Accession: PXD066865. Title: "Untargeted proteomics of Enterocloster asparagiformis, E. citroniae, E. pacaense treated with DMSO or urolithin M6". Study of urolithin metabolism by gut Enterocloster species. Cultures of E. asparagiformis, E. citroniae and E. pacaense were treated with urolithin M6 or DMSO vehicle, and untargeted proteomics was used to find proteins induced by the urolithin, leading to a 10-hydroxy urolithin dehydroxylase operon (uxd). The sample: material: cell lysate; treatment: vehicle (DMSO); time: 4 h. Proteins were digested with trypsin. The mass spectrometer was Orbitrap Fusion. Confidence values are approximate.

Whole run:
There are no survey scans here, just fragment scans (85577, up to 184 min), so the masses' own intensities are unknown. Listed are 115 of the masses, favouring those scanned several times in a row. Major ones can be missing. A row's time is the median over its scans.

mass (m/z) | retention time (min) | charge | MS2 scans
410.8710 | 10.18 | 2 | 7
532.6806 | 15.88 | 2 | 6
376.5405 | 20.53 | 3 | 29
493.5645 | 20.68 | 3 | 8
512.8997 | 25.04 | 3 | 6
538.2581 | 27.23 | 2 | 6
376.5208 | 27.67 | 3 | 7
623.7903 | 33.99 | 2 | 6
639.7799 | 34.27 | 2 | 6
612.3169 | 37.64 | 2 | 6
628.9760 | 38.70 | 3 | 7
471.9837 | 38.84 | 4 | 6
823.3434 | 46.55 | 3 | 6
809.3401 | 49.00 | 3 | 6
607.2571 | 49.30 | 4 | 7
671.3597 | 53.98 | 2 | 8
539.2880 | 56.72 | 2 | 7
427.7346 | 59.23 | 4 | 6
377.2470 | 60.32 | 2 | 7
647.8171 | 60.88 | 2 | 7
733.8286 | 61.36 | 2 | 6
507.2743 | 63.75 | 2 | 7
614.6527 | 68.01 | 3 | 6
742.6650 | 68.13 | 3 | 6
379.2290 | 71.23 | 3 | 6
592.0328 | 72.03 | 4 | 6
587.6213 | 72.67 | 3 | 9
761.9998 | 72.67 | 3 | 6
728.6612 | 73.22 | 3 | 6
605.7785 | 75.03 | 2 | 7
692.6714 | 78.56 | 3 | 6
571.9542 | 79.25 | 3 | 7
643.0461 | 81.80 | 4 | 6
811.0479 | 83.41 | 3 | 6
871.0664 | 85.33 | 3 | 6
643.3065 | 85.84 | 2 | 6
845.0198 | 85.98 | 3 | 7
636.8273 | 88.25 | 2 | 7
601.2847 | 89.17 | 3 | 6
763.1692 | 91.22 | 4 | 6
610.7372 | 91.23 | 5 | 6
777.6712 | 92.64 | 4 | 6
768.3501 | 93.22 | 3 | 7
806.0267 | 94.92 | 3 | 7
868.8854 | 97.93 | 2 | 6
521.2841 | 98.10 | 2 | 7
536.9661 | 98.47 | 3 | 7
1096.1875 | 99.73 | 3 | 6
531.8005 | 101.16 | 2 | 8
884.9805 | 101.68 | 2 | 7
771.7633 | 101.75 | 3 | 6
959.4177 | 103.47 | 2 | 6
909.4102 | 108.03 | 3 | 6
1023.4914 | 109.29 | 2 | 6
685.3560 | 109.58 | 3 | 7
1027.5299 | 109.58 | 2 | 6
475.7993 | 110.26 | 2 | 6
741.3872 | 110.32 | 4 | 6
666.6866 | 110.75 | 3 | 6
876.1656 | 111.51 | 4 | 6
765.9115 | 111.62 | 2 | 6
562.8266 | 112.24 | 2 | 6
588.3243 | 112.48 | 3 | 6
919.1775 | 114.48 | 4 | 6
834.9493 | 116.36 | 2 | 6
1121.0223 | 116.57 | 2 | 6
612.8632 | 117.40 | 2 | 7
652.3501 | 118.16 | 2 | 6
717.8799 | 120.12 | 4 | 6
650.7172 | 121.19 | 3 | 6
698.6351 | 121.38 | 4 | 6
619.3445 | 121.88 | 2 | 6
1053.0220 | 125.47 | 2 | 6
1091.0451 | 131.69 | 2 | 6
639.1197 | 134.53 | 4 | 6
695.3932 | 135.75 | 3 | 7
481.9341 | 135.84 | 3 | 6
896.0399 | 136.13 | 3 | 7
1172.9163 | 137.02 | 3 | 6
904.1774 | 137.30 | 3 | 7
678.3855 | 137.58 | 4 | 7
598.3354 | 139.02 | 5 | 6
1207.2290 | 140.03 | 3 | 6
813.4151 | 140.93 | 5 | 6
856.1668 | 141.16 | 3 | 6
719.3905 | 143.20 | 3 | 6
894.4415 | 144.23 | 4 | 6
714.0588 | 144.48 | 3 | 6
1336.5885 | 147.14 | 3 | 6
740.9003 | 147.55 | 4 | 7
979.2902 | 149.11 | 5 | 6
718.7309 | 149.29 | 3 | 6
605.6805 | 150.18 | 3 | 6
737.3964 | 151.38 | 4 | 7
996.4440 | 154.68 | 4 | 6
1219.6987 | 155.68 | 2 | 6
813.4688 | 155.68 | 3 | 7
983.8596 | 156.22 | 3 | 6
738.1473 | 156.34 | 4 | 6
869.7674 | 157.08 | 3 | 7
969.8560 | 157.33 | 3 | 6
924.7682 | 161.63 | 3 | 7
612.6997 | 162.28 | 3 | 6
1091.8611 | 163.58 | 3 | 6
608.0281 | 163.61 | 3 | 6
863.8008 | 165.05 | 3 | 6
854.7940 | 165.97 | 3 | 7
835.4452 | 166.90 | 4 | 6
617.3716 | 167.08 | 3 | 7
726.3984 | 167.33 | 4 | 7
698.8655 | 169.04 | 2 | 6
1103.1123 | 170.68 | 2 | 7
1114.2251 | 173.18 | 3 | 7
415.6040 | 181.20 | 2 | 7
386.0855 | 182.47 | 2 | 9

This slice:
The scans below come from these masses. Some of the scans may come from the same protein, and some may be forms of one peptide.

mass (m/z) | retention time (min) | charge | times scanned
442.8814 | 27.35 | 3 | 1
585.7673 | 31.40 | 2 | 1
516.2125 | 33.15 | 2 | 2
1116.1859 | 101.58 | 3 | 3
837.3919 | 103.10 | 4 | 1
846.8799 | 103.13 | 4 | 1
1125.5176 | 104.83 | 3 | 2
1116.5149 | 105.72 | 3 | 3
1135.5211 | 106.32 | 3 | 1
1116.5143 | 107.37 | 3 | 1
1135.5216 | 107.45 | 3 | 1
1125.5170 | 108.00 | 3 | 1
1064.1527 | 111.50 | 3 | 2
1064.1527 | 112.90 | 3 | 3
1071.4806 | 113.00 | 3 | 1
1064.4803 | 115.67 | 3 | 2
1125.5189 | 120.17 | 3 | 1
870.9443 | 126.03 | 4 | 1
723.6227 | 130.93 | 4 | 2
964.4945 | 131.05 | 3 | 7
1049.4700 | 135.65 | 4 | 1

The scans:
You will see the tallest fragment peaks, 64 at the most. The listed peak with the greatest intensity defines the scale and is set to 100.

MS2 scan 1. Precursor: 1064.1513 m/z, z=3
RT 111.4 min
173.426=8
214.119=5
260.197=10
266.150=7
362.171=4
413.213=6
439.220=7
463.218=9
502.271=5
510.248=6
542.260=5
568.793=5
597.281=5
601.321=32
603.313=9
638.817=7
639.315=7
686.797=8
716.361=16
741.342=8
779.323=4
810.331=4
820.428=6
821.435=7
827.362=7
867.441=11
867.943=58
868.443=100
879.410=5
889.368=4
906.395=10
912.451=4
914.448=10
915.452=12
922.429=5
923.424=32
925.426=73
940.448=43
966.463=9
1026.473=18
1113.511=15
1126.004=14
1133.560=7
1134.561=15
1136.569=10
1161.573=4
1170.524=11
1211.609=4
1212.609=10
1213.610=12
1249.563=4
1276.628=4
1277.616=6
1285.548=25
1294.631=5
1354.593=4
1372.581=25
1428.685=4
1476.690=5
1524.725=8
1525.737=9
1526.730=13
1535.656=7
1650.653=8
Candidate: VNAQEGNNLPVSAFVDYSDGSTPSGSSAYEK (prob. 0.99)
Interpreted peaks: y3 = 439.220; y4 = 510.248; y5 = 597.281; y7 = 741.342; y9 = 925.426; y9^2+ = 463.218; y10 = 1026.473; y11 = 1113.511; y12 = 1170.524; y13 = 1285.548; y14 = 1372.581; y14^2+ = 686.797; y15 = 1535.656; y16 = 1650.653; y22^2+ = 1126.004; b2 = 214.119; b4 = 413.213; b5 = 542.260; b8 = 827.362; b9 = 940.448; b11 = 1136.569; b13 = 1294.631; y7-18^2+ = 362.171; y14-18 = 1354.593; b8-17 = 810.331; b9-18 = 922.429; b9-17 = 923.424; b13-18 = 1276.628; b13-17 = 1277.616; a9 = 912.451

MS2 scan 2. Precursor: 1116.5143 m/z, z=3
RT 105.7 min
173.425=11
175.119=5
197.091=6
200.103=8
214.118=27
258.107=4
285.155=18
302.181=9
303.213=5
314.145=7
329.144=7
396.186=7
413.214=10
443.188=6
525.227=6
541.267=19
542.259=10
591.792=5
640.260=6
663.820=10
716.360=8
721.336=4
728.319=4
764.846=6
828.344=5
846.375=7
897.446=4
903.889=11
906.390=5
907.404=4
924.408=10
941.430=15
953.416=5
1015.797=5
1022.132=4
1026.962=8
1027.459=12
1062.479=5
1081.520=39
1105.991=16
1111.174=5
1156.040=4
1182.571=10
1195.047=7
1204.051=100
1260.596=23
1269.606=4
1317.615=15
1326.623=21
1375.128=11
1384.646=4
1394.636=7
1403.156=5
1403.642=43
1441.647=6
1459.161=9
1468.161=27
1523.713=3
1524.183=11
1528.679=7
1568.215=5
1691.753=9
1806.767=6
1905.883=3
Against scan 1, this peptide measures about 157.09 Da heavier. Shared peaks include scan 1's b2, b4 and b5.
Candidate: VNAQEGN[Deamidated]NLPVSAFVDYSDGSTPSGSSAYEKR (prob. 0.95)
Interpreted peaks: y1 = 175.119; y2 = 303.213; y8 = 897.446; y10 = 1081.520; y10^2+ = 541.267; y11 = 1182.571; y11^2+ = 591.792; y12 = 1269.606; y13 = 1326.623; y13^2+ = 663.820; y14 = 1441.647; y14^2+ = 721.336; y15 = 1528.679; y15^2+ = 764.846; y16 = 1691.753; y16^2+ = 846.375; y17 = 1806.767; y17^2+ = 903.889; y18^2+ = 953.416; y19^2+ = 1026.962; y20^2+ = 1062.479; y21^2+ = 1105.991; y23^2+ = 1204.051; y24^2+ = 1260.596; y25^2+ = 1317.615; y26^2+ = 1375.128; y27^2+ = 1403.642; y28^2+ = 1468.161; b2 = 214.118; b3 = 285.155; b4 = 413.214; b5 = 542.259; b8 = 828.344; b9 = 941.430; y23-18^2+ = 1195.047; y27-18^2+ = 1394.636; y28-18^2+ = 1459.161; b2-17 = 197.091; b4-17 = 396.186; b5-17 = 525.227; b9-17 = 924.408; AQ internal = 200.103; QE internal = 258.107; NAQ internal = 314.145; AQE internal = 329.144; NAQE internal = 443.188; y19^2+ 13C = 1027.459

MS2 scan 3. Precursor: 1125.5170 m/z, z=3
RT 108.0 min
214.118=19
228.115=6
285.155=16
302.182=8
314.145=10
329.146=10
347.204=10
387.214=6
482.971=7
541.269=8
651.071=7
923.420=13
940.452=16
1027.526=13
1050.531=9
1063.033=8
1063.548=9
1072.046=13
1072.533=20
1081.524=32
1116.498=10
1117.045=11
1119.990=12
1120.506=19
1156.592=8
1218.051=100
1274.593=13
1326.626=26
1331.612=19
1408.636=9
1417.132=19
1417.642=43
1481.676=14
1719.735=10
Candidate: VNAQEGNNLPVSAFVDYS[Formyl]DGSTPSGSSAYEKR (prob. 0.30); VNAQEGNNLPVS[Formyl]AFVDYSDGSTPSGSSAYEKR (prob. 0.05)
Interpreted peaks (first sequence): y10 = 1081.524; y10^2+ = 541.269; y13 = 1326.626; y16 = 1719.735; y21^2+ = 1119.990; y23^2+ = 1218.051; y24^2+ = 1274.593; y25^2+ = 1331.612; y27^2+ = 1417.132; y28^2+ = 1481.676; b2 = 214.118; b3 = 285.155; b9 = 940.452; y27-17^2+ = 1408.636; b9-17 = 923.420; NAQ internal = 314.145; AQE internal = 329.146; y27^2+ 13C = 1417.642

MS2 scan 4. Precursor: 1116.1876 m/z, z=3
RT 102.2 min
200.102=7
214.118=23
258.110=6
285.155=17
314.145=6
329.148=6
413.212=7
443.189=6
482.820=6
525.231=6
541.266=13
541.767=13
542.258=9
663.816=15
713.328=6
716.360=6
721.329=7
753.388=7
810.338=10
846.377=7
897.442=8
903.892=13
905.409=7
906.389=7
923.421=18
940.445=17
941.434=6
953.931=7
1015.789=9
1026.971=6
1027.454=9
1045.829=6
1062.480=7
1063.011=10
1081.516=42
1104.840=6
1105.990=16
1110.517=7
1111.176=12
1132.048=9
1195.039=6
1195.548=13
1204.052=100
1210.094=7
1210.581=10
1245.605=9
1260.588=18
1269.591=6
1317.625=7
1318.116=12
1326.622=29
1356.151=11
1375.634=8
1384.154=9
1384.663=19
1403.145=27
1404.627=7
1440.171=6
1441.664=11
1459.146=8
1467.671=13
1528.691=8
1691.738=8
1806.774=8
Against scan 2, the neutral mass is about 0.98 Da lighter. The peaks in common include that scan's y17, y17^2+, y19^2+, y20^2+, y21^2+, y23^2+, y24^2+ and y25^2+. Moved by the same mass, divided by the ion's charge: that scan's b9 to 940.445, y27^2+ to 1403.145, y28^2+ to 1467.671.
Candidate: VNAQEGNNLPVSAFVDYSDGSTPSGSSAYEKR (prob. 0.99)
Interpreted peaks: y6 = 753.388; y8 = 897.442; y10 = 1081.516; y10^2+ = 541.266; y12 = 1269.591; y13 = 1326.622; y13^2+ = 663.816; y14 = 1441.664; y14^2+ = 721.329; y15 = 1528.691; y16 = 1691.738; y16^2+ = 846.377; y17 = 1806.774; y17^2+ = 903.892; y19^2+ = 1026.971; y20^2+ = 1062.480; y21^2+ = 1105.990; y23^2+ = 1204.052; y24^2+ = 1260.588; y25^2+ = 1317.625; y27^2+ = 1403.145; y28^2+ = 1467.671; b2 = 214.118; b3 = 285.155; b4 = 413.212; b5 = 542.258; b7 = 713.328; b9 = 940.445; y23-18^2+ = 1195.039; y23-17^2+ = 1195.548; y28-17^2+ = 1459.146; b5-17 = 525.231; b8-17 = 810.338; b9-17 = 923.421; precursor-17^3+ = 1110.517; AQ internal = 200.102; QE internal = 258.110; NAQ internal = 314.145; AQE internal = 329.148; NAQE internal = 443.189; y10^2+ 13C = 541.767; y25^2+ 13C = 1318.116

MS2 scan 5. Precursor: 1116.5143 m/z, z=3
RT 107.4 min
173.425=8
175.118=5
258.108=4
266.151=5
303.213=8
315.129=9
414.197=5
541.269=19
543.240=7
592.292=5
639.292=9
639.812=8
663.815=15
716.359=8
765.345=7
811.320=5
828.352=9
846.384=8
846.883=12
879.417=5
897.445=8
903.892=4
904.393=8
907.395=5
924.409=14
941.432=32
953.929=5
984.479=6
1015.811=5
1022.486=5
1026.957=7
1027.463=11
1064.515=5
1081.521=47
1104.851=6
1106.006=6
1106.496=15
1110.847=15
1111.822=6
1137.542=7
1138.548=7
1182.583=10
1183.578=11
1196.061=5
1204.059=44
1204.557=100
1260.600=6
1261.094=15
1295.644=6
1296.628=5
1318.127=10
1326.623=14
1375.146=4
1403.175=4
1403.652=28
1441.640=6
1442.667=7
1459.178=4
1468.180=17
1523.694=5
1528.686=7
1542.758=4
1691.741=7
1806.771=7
The same precursor as scan 2, but 2 min later. A modification may sit on another residue here, which would move the fragments between the two sites. The peaks in common include that scan's y16, y16^2+, y17, y17^2+, y19^2+, y21^2+, y23^2+ and y24^2+.
Candidate: VN[Deamidated]AQEGNNLPVSAFVDYSDGSTPSGSSAYEKR (prob. 0.75); VNAQEGNN[Deamidated]LPVSAFVDYSDGSTPSGSSAYEKR (prob. 0.10); VNAQEGN[Deamidated]NLPVSAFVDYSDGSTPSGSSAYEKR (prob. 0.10)
Interpreted peaks (first sequence): y1 = 175.118; y2 = 303.213; y8 = 897.445; y9 = 984.479; y10 = 1081.521; y10^2+ = 541.269; y11 = 1182.583; y13 = 1326.623; y13^2+ = 663.815; y14 = 1441.640; y15 = 1528.686; y16 = 1691.741; y16^2+ = 846.384; y17 = 1806.771; y17^2+ = 903.892; y19^2+ = 1026.957; y21^2+ = 1106.006; y23^2+ = 1204.059; y24^2+ = 1260.600; y27^2+ = 1403.175; b4 = 414.197; b5 = 543.240; b8 = 828.352; b9 = 941.432; b11 = 1137.542; b13 = 1295.644; b14 = 1442.667; y8-18 = 879.417; y10-17 = 1064.515; y28-17^2+ = 1459.178; b8-17 = 811.320; b9-17 = 924.409; precursor-17^3+ = 1110.847; QE internal = 258.108; N[Deamidated]AQ internal = 315.129; y16^2+ 13C = 846.883; y17^2+ 13C = 904.393; y19^2+ 13C = 1027.463; b11 13C = 1138.548; y11 13C = 1183.578; y23^2+ 13C = 1204.557; y24^2+ 13C = 1261.094

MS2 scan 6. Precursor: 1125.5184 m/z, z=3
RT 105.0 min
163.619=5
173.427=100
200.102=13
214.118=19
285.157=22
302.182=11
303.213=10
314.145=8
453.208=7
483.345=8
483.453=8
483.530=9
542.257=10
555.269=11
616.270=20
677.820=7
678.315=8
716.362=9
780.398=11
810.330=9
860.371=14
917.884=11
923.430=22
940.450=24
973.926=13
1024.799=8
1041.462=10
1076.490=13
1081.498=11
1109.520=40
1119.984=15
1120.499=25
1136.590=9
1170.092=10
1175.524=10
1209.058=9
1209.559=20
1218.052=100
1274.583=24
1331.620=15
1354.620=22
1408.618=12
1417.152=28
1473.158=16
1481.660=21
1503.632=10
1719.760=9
Candidate: VNAQEGNNLPVSAFVDYSDGSTPSGSS[Formyl]AYEKR (prob. 0.15); VNAQEGNNLPVSAFVDYSDGSTPSGS[Formyl]SAYEKR (prob. 0.10); VNAQEGNNLPVSAFVDYSDGSTPS[Formyl]GSSAYEKR (prob. 0.10)
Interpreted peaks (first sequence): y2 = 303.213; y10 = 1109.520; y10^2+ = 555.269; y13 = 1354.620; y13^2+ = 677.820; y16 = 1719.760; y16^2+ = 860.371; y17^2+ = 917.884; y20^2+ = 1076.490; y21^2+ = 1119.984; y23^2+ = 1218.052; y24^2+ = 1274.583; y25^2+ = 1331.620; y27^2+ = 1417.152; y28^2+ = 1481.660; b2 = 214.118; b3 = 285.157; b5 = 542.257; b9 = 940.450; b11 = 1136.590; y23-18^2+ = 1209.058; y23-17^2+ = 1209.559; y27-17^2+ = 1408.618; y28-17^2+ = 1473.158; b8-17 = 810.330; b9-17 = 923.430; AQ internal = 200.102; NAQ internal = 314.145

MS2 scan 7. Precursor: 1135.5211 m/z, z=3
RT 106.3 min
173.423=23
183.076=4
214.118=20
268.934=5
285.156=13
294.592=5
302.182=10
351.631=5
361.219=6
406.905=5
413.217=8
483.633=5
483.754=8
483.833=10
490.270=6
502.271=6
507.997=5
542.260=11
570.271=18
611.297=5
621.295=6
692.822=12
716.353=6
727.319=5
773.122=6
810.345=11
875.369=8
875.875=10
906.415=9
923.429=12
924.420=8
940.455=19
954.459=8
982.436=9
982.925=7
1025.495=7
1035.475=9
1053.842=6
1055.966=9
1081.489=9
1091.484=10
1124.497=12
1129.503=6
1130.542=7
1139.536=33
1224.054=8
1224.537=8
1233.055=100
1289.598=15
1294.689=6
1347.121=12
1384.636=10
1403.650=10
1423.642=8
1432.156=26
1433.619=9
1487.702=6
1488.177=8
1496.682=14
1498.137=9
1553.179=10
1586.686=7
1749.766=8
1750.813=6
Against scan 4, the neutral mass is about 58.00 Da heavier. The peaks in common include that scan's b2, b3, b4, b5 and b9. Shifted by that mass, divided by the ion's charge: scan 4's y10 to 1139.536, y10^2+ to 570.271, y13 to 1384.636, y13^2+ to 692.822, y15 to 1586.686.
Candidate: VNAQEGNNLPVSAFVDYSDGSTPSGSSAYEK[Carboxymethyl]R (prob. 0.75)
Interpreted peaks: y2 = 361.219; y3 = 490.270; y10 = 1139.536; y10^2+ = 570.271; y13 = 1384.636; y13^2+ = 692.822; y15 = 1586.686; y16 = 1749.766; y16^2+ = 875.369; y18^2+ = 982.436; y19^2+ = 1055.966; y20^2+ = 1091.484; y23^2+ = 1233.055; y24^2+ = 1289.598; y26^2+ = 1403.650; y27^2+ = 1432.156; y28^2+ = 1496.682; b2 = 214.118; b3 = 285.156; b4 = 413.217; b5 = 542.260; b9 = 940.455; y23-18^2+ = 1224.054; y23-17^2+ = 1224.537; y27-17^2+ = 1423.642; y28-17^2+ = 1488.177; b8-17 = 810.345; b9-17 = 923.429; precursor-18^3+ = 1129.503; PVSAF internal = 502.271; y16^2+ 13C = 875.875

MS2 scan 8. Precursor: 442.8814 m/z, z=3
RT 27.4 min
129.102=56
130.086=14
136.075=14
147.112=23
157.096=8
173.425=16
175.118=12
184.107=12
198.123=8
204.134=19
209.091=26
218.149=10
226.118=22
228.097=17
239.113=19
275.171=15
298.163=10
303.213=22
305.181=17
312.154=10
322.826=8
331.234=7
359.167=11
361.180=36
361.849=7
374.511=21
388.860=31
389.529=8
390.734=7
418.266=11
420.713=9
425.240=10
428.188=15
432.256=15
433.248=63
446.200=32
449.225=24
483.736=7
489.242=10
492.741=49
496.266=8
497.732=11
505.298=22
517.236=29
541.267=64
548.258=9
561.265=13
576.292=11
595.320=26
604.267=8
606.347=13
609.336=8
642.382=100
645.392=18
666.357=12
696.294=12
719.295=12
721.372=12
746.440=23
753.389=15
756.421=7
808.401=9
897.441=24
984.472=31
Compared with scan 4, the neutral mass is about 2019.92 Da lighter. The peaks in common include scan 4's y6, y8 and y10^2+.
Candidate: GSTPSGSSAYEKR (prob. 0.99)
Interpreted peaks: y1 = 175.118; y2 = 303.213; y3 = 432.256; y4 = 595.320; y4^2+ = 298.163; y5 = 666.357; y6 = 753.389; y7^2+ = 420.713; y8 = 897.441; y8^2+ = 449.225; y9 = 984.472; y9^2+ = 492.741; y10^2+ = 541.267; y10^3+ = 361.180; y9-18^2+ = 483.736; b3-18 = 228.097; Y immonium = 136.075

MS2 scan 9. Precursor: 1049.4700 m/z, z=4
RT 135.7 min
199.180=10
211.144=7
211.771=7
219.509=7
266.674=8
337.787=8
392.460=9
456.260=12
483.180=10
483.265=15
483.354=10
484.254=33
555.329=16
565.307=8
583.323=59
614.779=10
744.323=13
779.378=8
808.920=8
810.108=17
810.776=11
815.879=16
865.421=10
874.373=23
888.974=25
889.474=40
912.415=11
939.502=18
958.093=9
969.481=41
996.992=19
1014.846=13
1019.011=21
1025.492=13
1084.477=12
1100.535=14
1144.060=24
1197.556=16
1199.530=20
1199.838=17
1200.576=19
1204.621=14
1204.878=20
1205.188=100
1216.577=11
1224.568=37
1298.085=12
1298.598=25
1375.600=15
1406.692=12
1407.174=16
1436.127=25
Candidate: VPTWVPENC[+58.0055]IQC[+58.0055]NFC[+58.0055]SYVC[+58.0055]PHAVIRPVAMTADEAAK (prob. 0.90)
Interpreted peaks: y17^2+ = 888.974; y18^2+ = 969.481; y19^2+ = 1019.011; y20^2+ = 1100.535; y21^2+ = 1144.060; y22^2+ = 1224.568; b4 = 484.254; b5 = 583.323; b9 = 1084.477; b10 = 1197.556; b5-18 = 565.307; a4 = 456.260; a5 = 555.329; y17^2+ 13C = 889.474

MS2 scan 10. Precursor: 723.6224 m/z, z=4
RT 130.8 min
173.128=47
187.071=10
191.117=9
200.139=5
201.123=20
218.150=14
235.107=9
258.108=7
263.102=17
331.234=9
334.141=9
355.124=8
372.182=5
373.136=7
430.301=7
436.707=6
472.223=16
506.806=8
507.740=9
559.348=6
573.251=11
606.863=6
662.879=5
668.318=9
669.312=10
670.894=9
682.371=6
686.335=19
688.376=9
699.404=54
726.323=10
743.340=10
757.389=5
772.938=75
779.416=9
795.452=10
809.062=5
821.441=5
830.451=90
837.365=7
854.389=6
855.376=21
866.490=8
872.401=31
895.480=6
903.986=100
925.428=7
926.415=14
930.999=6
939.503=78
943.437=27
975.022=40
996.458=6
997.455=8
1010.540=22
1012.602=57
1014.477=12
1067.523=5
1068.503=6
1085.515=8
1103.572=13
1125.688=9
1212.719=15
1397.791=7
Candidate: SLEENLGEAAAFDFGQSLPVKEEVLAK (prob. 0.99)
Interpreted peaks: y2 = 218.150; y3 = 331.234; y4 = 430.301; y5 = 559.348; y9 = 1012.602; y9^2+ = 506.806; y10 = 1125.688; y11 = 1212.719; y11^2+ = 606.863; y12^2+ = 670.894; y13 = 1397.791; y13^2+ = 699.404; y14^2+ = 772.938; y15^2+ = 830.451; y16^2+ = 903.986; y17^2+ = 939.503; y18^2+ = 975.022; y19^2+ = 1010.540; y21^2+ = 1103.572; b2 = 201.123; b5 = 573.251; b6 = 686.335; b8 = 872.401; b9 = 943.437; b10 = 1014.477; b11 = 1085.515; y2-18 = 200.139; y15-18^2+ = 821.441; y16-17^2+ = 895.480; y17-17^2+ = 930.999; b6-17 = 669.312; b8-18 = 854.389; b8-17 = 855.376; b9-18 = 925.428; b9-17 = 926.415; b10-18 = 996.458; b10-17 = 997.455; a2 = 173.128; GE internal = 187.071; FD-28 internal = 235.107; GEA internal = 258.108; FD internal = 263.102; AFD internal = 334.141; EEN-18 internal = 355.124; EEN internal = 373.136

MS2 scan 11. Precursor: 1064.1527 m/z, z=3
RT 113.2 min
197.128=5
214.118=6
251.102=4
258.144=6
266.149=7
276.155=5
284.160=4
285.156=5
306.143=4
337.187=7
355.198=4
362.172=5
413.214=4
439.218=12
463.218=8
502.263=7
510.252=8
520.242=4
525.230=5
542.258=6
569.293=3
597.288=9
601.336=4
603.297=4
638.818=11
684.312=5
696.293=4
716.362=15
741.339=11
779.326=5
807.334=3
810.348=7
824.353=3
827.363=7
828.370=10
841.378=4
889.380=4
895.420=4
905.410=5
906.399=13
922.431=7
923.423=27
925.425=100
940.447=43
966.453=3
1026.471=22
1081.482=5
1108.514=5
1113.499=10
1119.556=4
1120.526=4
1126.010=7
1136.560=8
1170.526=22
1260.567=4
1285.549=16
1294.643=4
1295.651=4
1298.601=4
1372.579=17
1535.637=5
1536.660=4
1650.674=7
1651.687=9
The same precursor as scan 1, but 2 min later. The peaks in common include scan 1's y10, y11, y12, y13, y14, y15, y16 and y22^2+.
Candidate: VNAQEGNNLPVSAFVDYSDGSTPSGSSAYEK (prob. 0.99)
Interpreted peaks: y2 = 276.155; y3 = 439.218; y4 = 510.252; y5 = 597.288; y6 = 684.312; y7 = 741.339; y8 = 828.370; y9 = 925.425; y9^2+ = 463.218; y10 = 1026.471; y11 = 1113.499; y12 = 1170.526; y13 = 1285.549; y14 = 1372.579; y15 = 1535.637; y16 = 1650.674; y22^2+ = 1126.010; b2 = 214.118; b3 = 285.156; b4 = 413.214; b5 = 542.258; b8 = 827.363; b9 = 940.447; b11 = 1136.560; b13 = 1294.643; y2-18 = 258.144; y7-18^2+ = 362.172; b5-17 = 525.230; b7-17 = 696.293; b9-18 = 922.431; b9-17 = 923.423; PV internal = 197.128; YS internal = 251.102; PVS-18 internal = 266.149; PVS internal = 284.160; SAF internal = 306.143; PVSA internal = 355.198; PVSAF internal = 502.263; PVSAFV internal = 601.336; b13 13C = 1295.651; y16 13C = 1651.687

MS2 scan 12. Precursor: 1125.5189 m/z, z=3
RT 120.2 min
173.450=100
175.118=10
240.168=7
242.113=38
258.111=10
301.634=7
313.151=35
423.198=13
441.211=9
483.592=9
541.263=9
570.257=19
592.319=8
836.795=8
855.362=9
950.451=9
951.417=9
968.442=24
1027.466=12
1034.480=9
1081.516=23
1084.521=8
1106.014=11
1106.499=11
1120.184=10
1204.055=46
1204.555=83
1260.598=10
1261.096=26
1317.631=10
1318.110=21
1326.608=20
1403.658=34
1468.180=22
Candidate: [Formyl]-VNAQEGNNLPVSAFVDYSDGSTPSGSSAYEKR (prob. 0.35)
Interpreted peaks: y1 = 175.118; y10 = 1081.516; y10^2+ = 541.263; y13 = 1326.608; y21^2+ = 1106.014; y23^2+ = 1204.055; y24^2+ = 1260.598; y25^2+ = 1317.631; b2 = 242.113; b3 = 313.151; b4 = 441.211; b5 = 570.257; b8 = 855.362; b9 = 968.442; b4-18 = 423.198; b9-18 = 950.451; b9-17 = 951.417; y23^2+ 13C = 1204.555; y24^2+ 13C = 1261.096

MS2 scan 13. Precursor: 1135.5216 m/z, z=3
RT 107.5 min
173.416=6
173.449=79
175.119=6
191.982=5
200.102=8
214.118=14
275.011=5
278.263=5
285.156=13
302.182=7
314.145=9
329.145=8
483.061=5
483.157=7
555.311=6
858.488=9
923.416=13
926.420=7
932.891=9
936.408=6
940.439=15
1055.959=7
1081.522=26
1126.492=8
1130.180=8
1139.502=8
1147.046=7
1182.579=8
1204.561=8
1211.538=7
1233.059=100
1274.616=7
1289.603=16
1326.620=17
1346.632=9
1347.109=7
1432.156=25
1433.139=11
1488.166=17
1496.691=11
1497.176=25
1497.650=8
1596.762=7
Candidate: none found

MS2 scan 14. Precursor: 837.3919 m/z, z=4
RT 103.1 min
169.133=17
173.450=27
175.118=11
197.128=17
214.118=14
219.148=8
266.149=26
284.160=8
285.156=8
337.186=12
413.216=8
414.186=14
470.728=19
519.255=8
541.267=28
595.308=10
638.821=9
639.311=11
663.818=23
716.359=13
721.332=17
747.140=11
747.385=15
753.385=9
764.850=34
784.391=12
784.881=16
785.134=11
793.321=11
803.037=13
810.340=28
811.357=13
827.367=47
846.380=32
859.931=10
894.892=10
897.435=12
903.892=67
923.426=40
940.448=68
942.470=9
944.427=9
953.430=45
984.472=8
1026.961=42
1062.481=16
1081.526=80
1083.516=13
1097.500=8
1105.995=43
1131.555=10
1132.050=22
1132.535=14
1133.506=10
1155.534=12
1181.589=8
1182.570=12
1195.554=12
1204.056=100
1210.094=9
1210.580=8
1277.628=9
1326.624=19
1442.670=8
The same neutral mass as scan 4, in a different charge state. The peaks in common include that scan's y13^2+, y14^2+, y16^2+, y17^2+, y19^2+, y20^2+, y21^2+ and y23^2+.
Candidate: VNAQEGNNLPVSAFVDYSDGSTPSGSSAYEKR (prob. 0.99)
Interpreted peaks: y1 = 175.118; y6 = 753.385; y8 = 897.435; y9 = 984.472; y10 = 1081.526; y10^2+ = 541.267; y11 = 1182.570; y13 = 1326.624; y13^2+ = 663.818; y14^2+ = 721.332; y15^2+ = 764.850; y16^2+ = 846.380; y17^2+ = 903.892; y18^2+ = 953.430; y19^2+ = 1026.961; y20^2+ = 1062.481; y21^2+ = 1105.995; y22^2+ = 1155.534; y23^2+ = 1204.056; y23^3+ = 803.037; b2 = 214.118; b3 = 285.156; b4 = 413.216; b8 = 827.367; b9 = 940.448; y17-18^2+ = 894.892; y18-18^2+ = 944.427; y21-17^2+ = 1097.500; y23-17^2+ = 1195.554; b8-17 = 810.340; b9-17 = 923.426; b13-17 = 1277.628; PV-28 internal = 169.133; PV internal = 197.128; PVS-18 internal = 266.149; PVS internal = 284.160

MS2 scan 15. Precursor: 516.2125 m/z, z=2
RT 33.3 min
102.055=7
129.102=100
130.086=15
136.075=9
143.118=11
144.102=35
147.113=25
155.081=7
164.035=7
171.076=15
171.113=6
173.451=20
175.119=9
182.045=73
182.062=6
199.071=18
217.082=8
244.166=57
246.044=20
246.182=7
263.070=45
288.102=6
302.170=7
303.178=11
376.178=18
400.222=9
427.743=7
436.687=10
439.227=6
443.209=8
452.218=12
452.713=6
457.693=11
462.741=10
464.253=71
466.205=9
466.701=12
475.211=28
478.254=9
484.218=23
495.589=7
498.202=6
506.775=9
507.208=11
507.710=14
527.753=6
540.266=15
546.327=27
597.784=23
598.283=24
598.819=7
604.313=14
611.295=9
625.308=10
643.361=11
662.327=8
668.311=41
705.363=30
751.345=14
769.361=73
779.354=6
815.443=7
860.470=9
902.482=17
Candidate: DM[Oxidation]TGM[Oxidation]PGYK (prob. 0.99)
Interpreted peaks: y1 = 147.113; y4 = 464.253; y5 = 611.295; y6 = 668.311; y7 = 769.361; b2 = 263.070; y1-18 = 129.102; y1-17 = 130.086; y6-64 = 604.313; y7-64 = 705.363; y7-18 = 751.345; y7-18^2+ = 376.178; b2-64 = 199.071; precursor-64^2+ = 484.218; precursor-18^2+ = 507.208; precursor-17^2+ = 507.710; Y immonium = 136.075

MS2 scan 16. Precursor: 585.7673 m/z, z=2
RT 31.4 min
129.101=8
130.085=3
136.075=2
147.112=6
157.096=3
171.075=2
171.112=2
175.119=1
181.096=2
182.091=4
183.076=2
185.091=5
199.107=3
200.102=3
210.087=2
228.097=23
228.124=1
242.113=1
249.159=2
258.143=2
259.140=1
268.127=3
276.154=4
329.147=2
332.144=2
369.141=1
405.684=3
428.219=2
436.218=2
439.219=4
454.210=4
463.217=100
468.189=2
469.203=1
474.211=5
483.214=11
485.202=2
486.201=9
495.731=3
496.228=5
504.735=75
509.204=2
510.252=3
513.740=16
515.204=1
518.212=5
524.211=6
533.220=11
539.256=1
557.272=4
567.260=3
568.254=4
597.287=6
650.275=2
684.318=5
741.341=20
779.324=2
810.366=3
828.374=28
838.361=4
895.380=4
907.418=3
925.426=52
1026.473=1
Compared with scan 8, this peptide measures about 156.10 Da lighter. Moved by the same mass: scan 8's y2 to 147.112 (y1 here), y3 to 276.154 (y2 here), y4 to 439.219 (y3 here), y5 to 510.252 (y4 here), y6 to 597.287 (y5 here).
Candidate: GSTPSGSSAYEK (prob. 0.99)
Interpreted peaks: y1 = 147.112; y2 = 276.154; y3 = 439.219; y4 = 510.252; y5 = 597.287; y6 = 684.318; y7 = 741.341; y8 = 828.374; y9 = 925.426; y9^2+ = 463.217; y10 = 1026.473; y10^2+ = 513.740; b10 = 895.380; y1-18 = 129.101; y1-17 = 130.085; y2-18 = 258.143; y8-18 = 810.366; y8-18^2+ = 405.684; y9-18 = 907.418; y9-18^2+ = 454.210; y10-18^2+ = 504.735; b3-18 = 228.097; b6-18 = 469.203; PS-28 internal = 157.096; TP-28 internal = 171.112; TP-18 internal = 181.096; PS internal = 185.091; TP internal = 199.107; PSG internal = 242.113; PSGS internal = 329.147; Y immonium = 136.075

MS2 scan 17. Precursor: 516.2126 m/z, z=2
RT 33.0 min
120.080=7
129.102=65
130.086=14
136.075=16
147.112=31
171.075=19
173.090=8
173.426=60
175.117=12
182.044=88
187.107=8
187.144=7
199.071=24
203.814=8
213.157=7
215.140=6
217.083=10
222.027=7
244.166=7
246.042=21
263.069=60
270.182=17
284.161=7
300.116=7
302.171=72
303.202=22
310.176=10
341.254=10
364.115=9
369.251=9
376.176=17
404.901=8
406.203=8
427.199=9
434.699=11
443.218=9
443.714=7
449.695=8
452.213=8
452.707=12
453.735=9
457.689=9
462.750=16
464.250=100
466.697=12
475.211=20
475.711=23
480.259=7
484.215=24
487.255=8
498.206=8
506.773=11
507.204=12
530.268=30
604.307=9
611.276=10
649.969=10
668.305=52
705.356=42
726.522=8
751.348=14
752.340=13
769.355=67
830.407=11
The same precursor as scan 15 and at about the same time. Shared peaks include that scan's b2, y1, y4, y6 and y7.
Candidate: DM[Oxidation]TGM[Oxidation]PGYK (prob. 0.99)
Interpreted peaks: y1 = 147.112; y2 = 310.176; y4 = 464.250; y6 = 668.305; y7 = 769.355; b2 = 263.069; b3 = 364.115; y1-18 = 129.102; y1-17 = 130.086; y6-64 = 604.307; y7-64 = 705.356; y7-18 = 751.348; y7-18^2+ = 376.176; y8-18^2+ = 449.695; b2-64 = 199.071; b3-64 = 300.116; precursor-64^2+ = 484.215; precursor-18^2+ = 507.204; Y immonium = 136.075

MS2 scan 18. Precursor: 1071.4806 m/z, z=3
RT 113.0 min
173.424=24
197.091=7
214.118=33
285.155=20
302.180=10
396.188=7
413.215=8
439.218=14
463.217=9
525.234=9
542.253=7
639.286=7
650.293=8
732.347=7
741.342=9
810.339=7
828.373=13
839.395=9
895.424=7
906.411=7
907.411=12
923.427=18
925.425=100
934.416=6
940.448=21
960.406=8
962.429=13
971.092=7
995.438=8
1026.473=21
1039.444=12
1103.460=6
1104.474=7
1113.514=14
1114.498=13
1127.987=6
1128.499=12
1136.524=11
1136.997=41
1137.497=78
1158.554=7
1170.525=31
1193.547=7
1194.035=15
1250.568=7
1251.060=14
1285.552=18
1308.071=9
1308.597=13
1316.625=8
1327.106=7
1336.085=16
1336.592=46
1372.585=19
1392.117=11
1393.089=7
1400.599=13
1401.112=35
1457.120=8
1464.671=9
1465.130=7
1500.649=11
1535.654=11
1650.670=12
Candidate: not identified

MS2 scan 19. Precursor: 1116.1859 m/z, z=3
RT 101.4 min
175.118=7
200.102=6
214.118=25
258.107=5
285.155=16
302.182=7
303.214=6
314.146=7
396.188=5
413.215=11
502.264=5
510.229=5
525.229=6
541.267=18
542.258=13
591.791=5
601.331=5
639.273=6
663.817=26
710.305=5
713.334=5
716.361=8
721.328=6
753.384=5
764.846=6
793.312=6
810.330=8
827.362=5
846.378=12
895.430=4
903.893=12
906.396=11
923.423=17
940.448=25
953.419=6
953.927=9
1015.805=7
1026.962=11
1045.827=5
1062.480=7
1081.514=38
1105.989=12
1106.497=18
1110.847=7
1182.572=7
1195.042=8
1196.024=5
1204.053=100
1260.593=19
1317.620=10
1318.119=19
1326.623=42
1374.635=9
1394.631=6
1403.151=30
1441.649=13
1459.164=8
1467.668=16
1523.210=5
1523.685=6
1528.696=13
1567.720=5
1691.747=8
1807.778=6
The same neutral mass as scan 14, in a different charge state, but 2 min earlier. The peaks in common include scan 14's y15^2+, y16^2+, y17^2+, y18^2+, y19^2+, y20^2+, y21^2+ and y23^2+.
Candidate: VNAQEGNNLPVSAFVDYSDGSTPSGSSAYEKR (prob. 0.99)
Interpreted peaks: y1 = 175.118; y2 = 303.214; y6 = 753.384; y10 = 1081.514; y10^2+ = 541.267; y11 = 1182.572; y11^2+ = 591.791; y13 = 1326.623; y13^2+ = 663.817; y14 = 1441.649; y14^2+ = 721.328; y15 = 1528.696; y15^2+ = 764.846; y16 = 1691.747; y16^2+ = 846.378; y17^2+ = 903.893; y18^2+ = 953.419; y19^2+ = 1026.962; y20^2+ = 1062.480; y21^2+ = 1105.989; y23^2+ = 1204.053; y24^2+ = 1260.593; y25^2+ = 1317.620; y26^2+ = 1374.635; y27^2+ = 1403.151; y28^2+ = 1467.668; b2 = 214.118; b3 = 285.155; b4 = 413.215; b5 = 542.258; b8 = 827.362; b9 = 940.448; y23-18^2+ = 1195.042; y27-17^2+ = 1394.631; y28-17^2+ = 1459.164; b4-17 = 396.188; b5-17 = 525.229; b8-17 = 810.330; b9-17 = 923.423; AQ internal = 200.102; QE internal = 258.107; NAQ internal = 314.146; PVSAF internal = 502.264; PVSAFV internal = 601.331; y18^2+ 13C = 953.927; y21^2+ 13C = 1106.497; y25^2+ 13C = 1318.119

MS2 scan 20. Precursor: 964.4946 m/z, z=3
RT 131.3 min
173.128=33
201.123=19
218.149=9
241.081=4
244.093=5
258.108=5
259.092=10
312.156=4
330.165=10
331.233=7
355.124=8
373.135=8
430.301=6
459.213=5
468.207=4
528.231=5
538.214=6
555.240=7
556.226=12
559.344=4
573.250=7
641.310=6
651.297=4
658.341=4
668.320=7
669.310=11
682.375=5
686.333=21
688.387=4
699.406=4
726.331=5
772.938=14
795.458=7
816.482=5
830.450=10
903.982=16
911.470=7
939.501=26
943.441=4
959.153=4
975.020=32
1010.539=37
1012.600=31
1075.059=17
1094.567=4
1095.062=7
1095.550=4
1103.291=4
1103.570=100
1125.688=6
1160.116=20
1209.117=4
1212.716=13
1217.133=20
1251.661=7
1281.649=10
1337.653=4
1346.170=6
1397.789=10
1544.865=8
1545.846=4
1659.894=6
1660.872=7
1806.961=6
Same neutral mass as scan 10, in a different charge state. The peaks in common include that scan's y13^2+, y14^2+, y15^2+, y16^2+, y17^2+, y18^2+, y19^2+ and y21^2+.
Candidate: SLEENLGEAAAFDFGQSLPVKEEVLAK (prob. 0.99)
Interpreted peaks: y2 = 218.149; y3 = 331.233; y4 = 430.301; y5 = 559.344; y6 = 688.387; y7 = 816.482; y9 = 1012.600; y10 = 1125.688; y11 = 1212.716; y13 = 1397.789; y13^2+ = 699.406; y14 = 1544.865; y14^2+ = 772.938; y15 = 1659.894; y15^2+ = 830.450; y16 = 1806.961; y16^2+ = 903.982; y17^2+ = 939.501; y18^2+ = 975.020; y19^2+ = 1010.539; y20^2+ = 1075.059; y21^2+ = 1103.570; y22^2+ = 1160.116; y23^2+ = 1217.133; y24^2+ = 1281.649; y25^2+ = 1346.170; b2 = 201.123; b3 = 330.165; b5 = 573.250; b6 = 686.333; b9 = 943.441; b25^2+ = 1337.653; y21-18^2+ = 1094.567; y21-17^2+ = 1095.062; b3-18 = 312.156; b5-18 = 555.240; b5-17 = 556.226; b6-18 = 668.320; b6-17 = 669.310; b7-17 = 726.331; a2 = 173.128; a6 = 658.341; EE-18 internal = 241.081; EN internal = 244.093; GEA internal = 258.108; EE internal = 259.092; EEN-18 internal = 355.124; EEN internal = 373.135; PVKEEV internal = 682.375

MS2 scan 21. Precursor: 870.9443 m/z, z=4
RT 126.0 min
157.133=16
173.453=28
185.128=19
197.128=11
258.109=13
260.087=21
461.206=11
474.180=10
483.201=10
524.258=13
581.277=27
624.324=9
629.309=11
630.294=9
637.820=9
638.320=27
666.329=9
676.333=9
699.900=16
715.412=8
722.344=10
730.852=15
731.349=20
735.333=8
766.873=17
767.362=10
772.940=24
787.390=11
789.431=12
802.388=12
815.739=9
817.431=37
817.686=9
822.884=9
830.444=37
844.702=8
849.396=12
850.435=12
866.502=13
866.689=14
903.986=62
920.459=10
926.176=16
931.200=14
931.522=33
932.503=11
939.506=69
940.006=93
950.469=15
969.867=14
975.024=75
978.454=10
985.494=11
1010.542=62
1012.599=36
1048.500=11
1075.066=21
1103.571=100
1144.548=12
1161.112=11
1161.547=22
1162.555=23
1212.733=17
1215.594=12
Candidate: ALEM[Oxidation]KSLEENLGEAAAFDFGQSLPVKEEVLAK at M+1 (prob. 0.99)
Interpreted peaks: y9 = 1012.599; y11 = 1212.733; y14^2+ = 772.940; y15^2+ = 830.444; y16^2+ = 903.986; y17^2+ = 939.506; y18^2+ = 975.024; y19^2+ = 1010.542; y20^2+ = 1075.066; y21^2+ = 1103.571; b2 = 185.128; b4 = 461.206; b6 = 676.333; b9^2+ = 524.258; b10 = 1161.547; b10^2+ = 581.277; b11^2+ = 637.820; b12^2+ = 666.329; b13^2+ = 730.852; b11-17^2+ = 629.309; b13-17^2+ = 722.344; a2 = 157.133; PV internal = 197.128; GEA internal = 258.109; b11^2+ 13C = 638.320; b13^2+ 13C = 731.349; y17^2+ 13C = 940.006; b10 13C = 1162.555

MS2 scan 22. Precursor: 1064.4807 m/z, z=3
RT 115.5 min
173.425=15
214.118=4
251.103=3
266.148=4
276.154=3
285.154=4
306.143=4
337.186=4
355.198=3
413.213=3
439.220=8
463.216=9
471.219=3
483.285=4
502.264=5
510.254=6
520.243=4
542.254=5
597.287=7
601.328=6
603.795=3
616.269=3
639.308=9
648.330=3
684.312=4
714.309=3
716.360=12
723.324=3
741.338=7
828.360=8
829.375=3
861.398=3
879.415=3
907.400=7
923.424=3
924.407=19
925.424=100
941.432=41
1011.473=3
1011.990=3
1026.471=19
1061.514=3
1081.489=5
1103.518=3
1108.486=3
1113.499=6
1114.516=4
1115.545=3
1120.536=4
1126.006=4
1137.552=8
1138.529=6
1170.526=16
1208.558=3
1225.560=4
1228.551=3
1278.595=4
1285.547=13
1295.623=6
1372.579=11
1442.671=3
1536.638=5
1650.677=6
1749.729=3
Relative to scan 11, this peptide measures about 0.98 Da heavier. Recurring here: scan 11's y9^2+, y10, y11, y12, y13, y14, y16 and y22^2+. Moved by the same mass: scan 11's b9 to 941.432, b11 to 1137.552, b13 to 1295.623.
Candidate: VNAQEGN[Deamidated]NLPVSAFVDYSDGSTPSGSSAYEK (prob. 0.95)
Interpreted peaks: y2 = 276.154; y3 = 439.220; y4 = 510.254; y5 = 597.287; y6 = 684.312; y7 = 741.338; y9 = 925.424; y9^2+ = 463.216; y10 = 1026.471; y11 = 1113.499; y12 = 1170.526; y13 = 1285.547; y14 = 1372.579; y16 = 1650.677; y17 = 1749.729; y22^2+ = 1126.006; b2 = 214.118; b3 = 285.154; b4 = 413.213; b5 = 542.254; b7 = 714.309; b9 = 941.432; b11 = 1137.552; b13 = 1295.623; b14 = 1442.671; y7-18 = 723.324; y9-18 = 907.400; b9-18 = 923.424; b9-17 = 924.407; b11-17 = 1120.536; b13-17 = 1278.595; YS internal = 251.103; SAF internal = 306.143; PVSA internal = 355.198; PVSAF internal = 502.264; PVSAFV internal = 601.328

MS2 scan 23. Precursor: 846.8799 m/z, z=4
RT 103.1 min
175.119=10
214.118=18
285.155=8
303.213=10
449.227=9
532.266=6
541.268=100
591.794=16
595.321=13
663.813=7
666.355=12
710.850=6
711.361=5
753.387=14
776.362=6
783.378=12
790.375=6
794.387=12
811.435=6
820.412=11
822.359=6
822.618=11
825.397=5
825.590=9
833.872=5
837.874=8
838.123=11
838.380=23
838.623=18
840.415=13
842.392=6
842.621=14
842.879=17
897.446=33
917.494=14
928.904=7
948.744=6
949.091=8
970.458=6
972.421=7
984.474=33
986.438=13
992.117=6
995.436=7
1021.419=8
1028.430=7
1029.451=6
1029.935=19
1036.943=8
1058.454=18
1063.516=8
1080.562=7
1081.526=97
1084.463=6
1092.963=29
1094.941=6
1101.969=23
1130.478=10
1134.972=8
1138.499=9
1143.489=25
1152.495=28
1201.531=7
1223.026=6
Candidate: VNAQEGNNLPVSAFVDYSDGSTPSGSSAYEKR + a potassium ion in place of a proton (+37.956 Da) (site open) (prob. 0.40)
Interpreted peaks: y1 = 175.119; y2 = 303.213; y4 = 595.321; y5 = 666.355; y6 = 753.387; y7 = 840.415; y8 = 897.446; y8^2+ = 449.227; y9 = 984.474; y10 = 1081.526; y10^2+ = 541.268; y11^2+ = 591.794; y13^2+ = 663.813; y18^2+ = 972.421; y23^2+ = 1223.026; b2 = 214.118; b3 = 285.155; y10-18 = 1063.516; y10-18^2+ = 532.266; y16-17^2+ = 837.874; y19-18^2+ = 1036.943; precursor-18^4+ = 842.392; precursor-17^4+ = 842.621

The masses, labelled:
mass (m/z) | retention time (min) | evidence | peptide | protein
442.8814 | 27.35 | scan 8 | GSTPSGSSAYEKR | nifJ
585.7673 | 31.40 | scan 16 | GSTPSGSSAYEK | nifJ
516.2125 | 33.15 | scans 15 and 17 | DM[Oxidation]TGM[Oxidation]PGYK | nifJ
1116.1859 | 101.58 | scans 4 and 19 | VNAQEGNNLPVSAFVDYSDGSTPSGSSAYEKR | nifJ
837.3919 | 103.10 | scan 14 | VNAQEGNNLPVSAFVDYSDGSTPSGSSAYEKR | nifJ
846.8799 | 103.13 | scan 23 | VNAQEGNNLPVSAFVDYSDGSTPSGSSAYEKR, carrying a potassium ion in place of a proton (+37.956 Da) at an undetermined site (only a guess) | nifJ, if the peptide is right
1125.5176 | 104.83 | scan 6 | VNAQEGNNLPVSAFVDYSDGSTPSGSS[Formyl]AYEKR (only a guess) | nifJ, if the peptide is right
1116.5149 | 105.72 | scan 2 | VNAQEGN[Deamidated]NLPVSAFVDYSDGSTPSGSSAYEKR | nifJ
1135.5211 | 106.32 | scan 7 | VNAQEGNNLPVSAFVDYSDGSTPSGSSAYEK[Carboxymethyl]R (uncertain) | nifJ, if the peptide is right
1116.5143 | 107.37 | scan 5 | VN[Deamidated]AQEGNNLPVSAFVDYSDGSTPSGSSAYEKR (site uncertain) | nifJ
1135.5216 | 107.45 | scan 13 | no label | -
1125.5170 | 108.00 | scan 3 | VNAQEGNNLPVSAFVDYS[Formyl]DGSTPSGSSAYEKR (only a guess) | nifJ, if the peptide is right
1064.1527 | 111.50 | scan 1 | VNAQEGNNLPVSAFVDYSDGSTPSGSSAYEK | nifJ
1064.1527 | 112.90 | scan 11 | VNAQEGNNLPVSAFVDYSDGSTPSGSSAYEK | nifJ
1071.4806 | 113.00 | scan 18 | no label | -
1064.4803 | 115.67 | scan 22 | VNAQEGN[Deamidated]NLPVSAFVDYSDGSTPSGSSAYEK | nifJ
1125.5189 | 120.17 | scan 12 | [Formyl]-VNAQEGNNLPVSAFVDYSDGSTPSGSSAYEKR (only a guess) | nifJ, if the peptide is right
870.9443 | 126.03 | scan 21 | ALEM[Oxidation]KSLEENLGEAAAFDFGQSLPVKEEVLAK at M+1 | nifJ
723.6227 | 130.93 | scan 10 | SLEENLGEAAAFDFGQSLPVKEEVLAK | nifJ
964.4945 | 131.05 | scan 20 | SLEENLGEAAAFDFGQSLPVKEEVLAK | nifJ
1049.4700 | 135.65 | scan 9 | VPTWVPENC[+58.0055]IQC[+58.0055]NFC[+58.0055]SYVC[+58.0055]PHAVIRPVAMTADEAAK | nifJ

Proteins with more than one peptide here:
- Scans 1, 2, 4, 5, 8, 9, 10, 11, 14, 15, 16, 17, 19, 20, 21 and 22: 8 peptides of Pyruvate:ferredoxin oxidoreductase (nifJ, A0A3E2VL12, Enterocloster citroniae). These scans cover residues 649-680, 686-721, 730-738 and 766-797 of its 1178 residues. Scans 3, 6, 7, 12 and 23 may belong here too.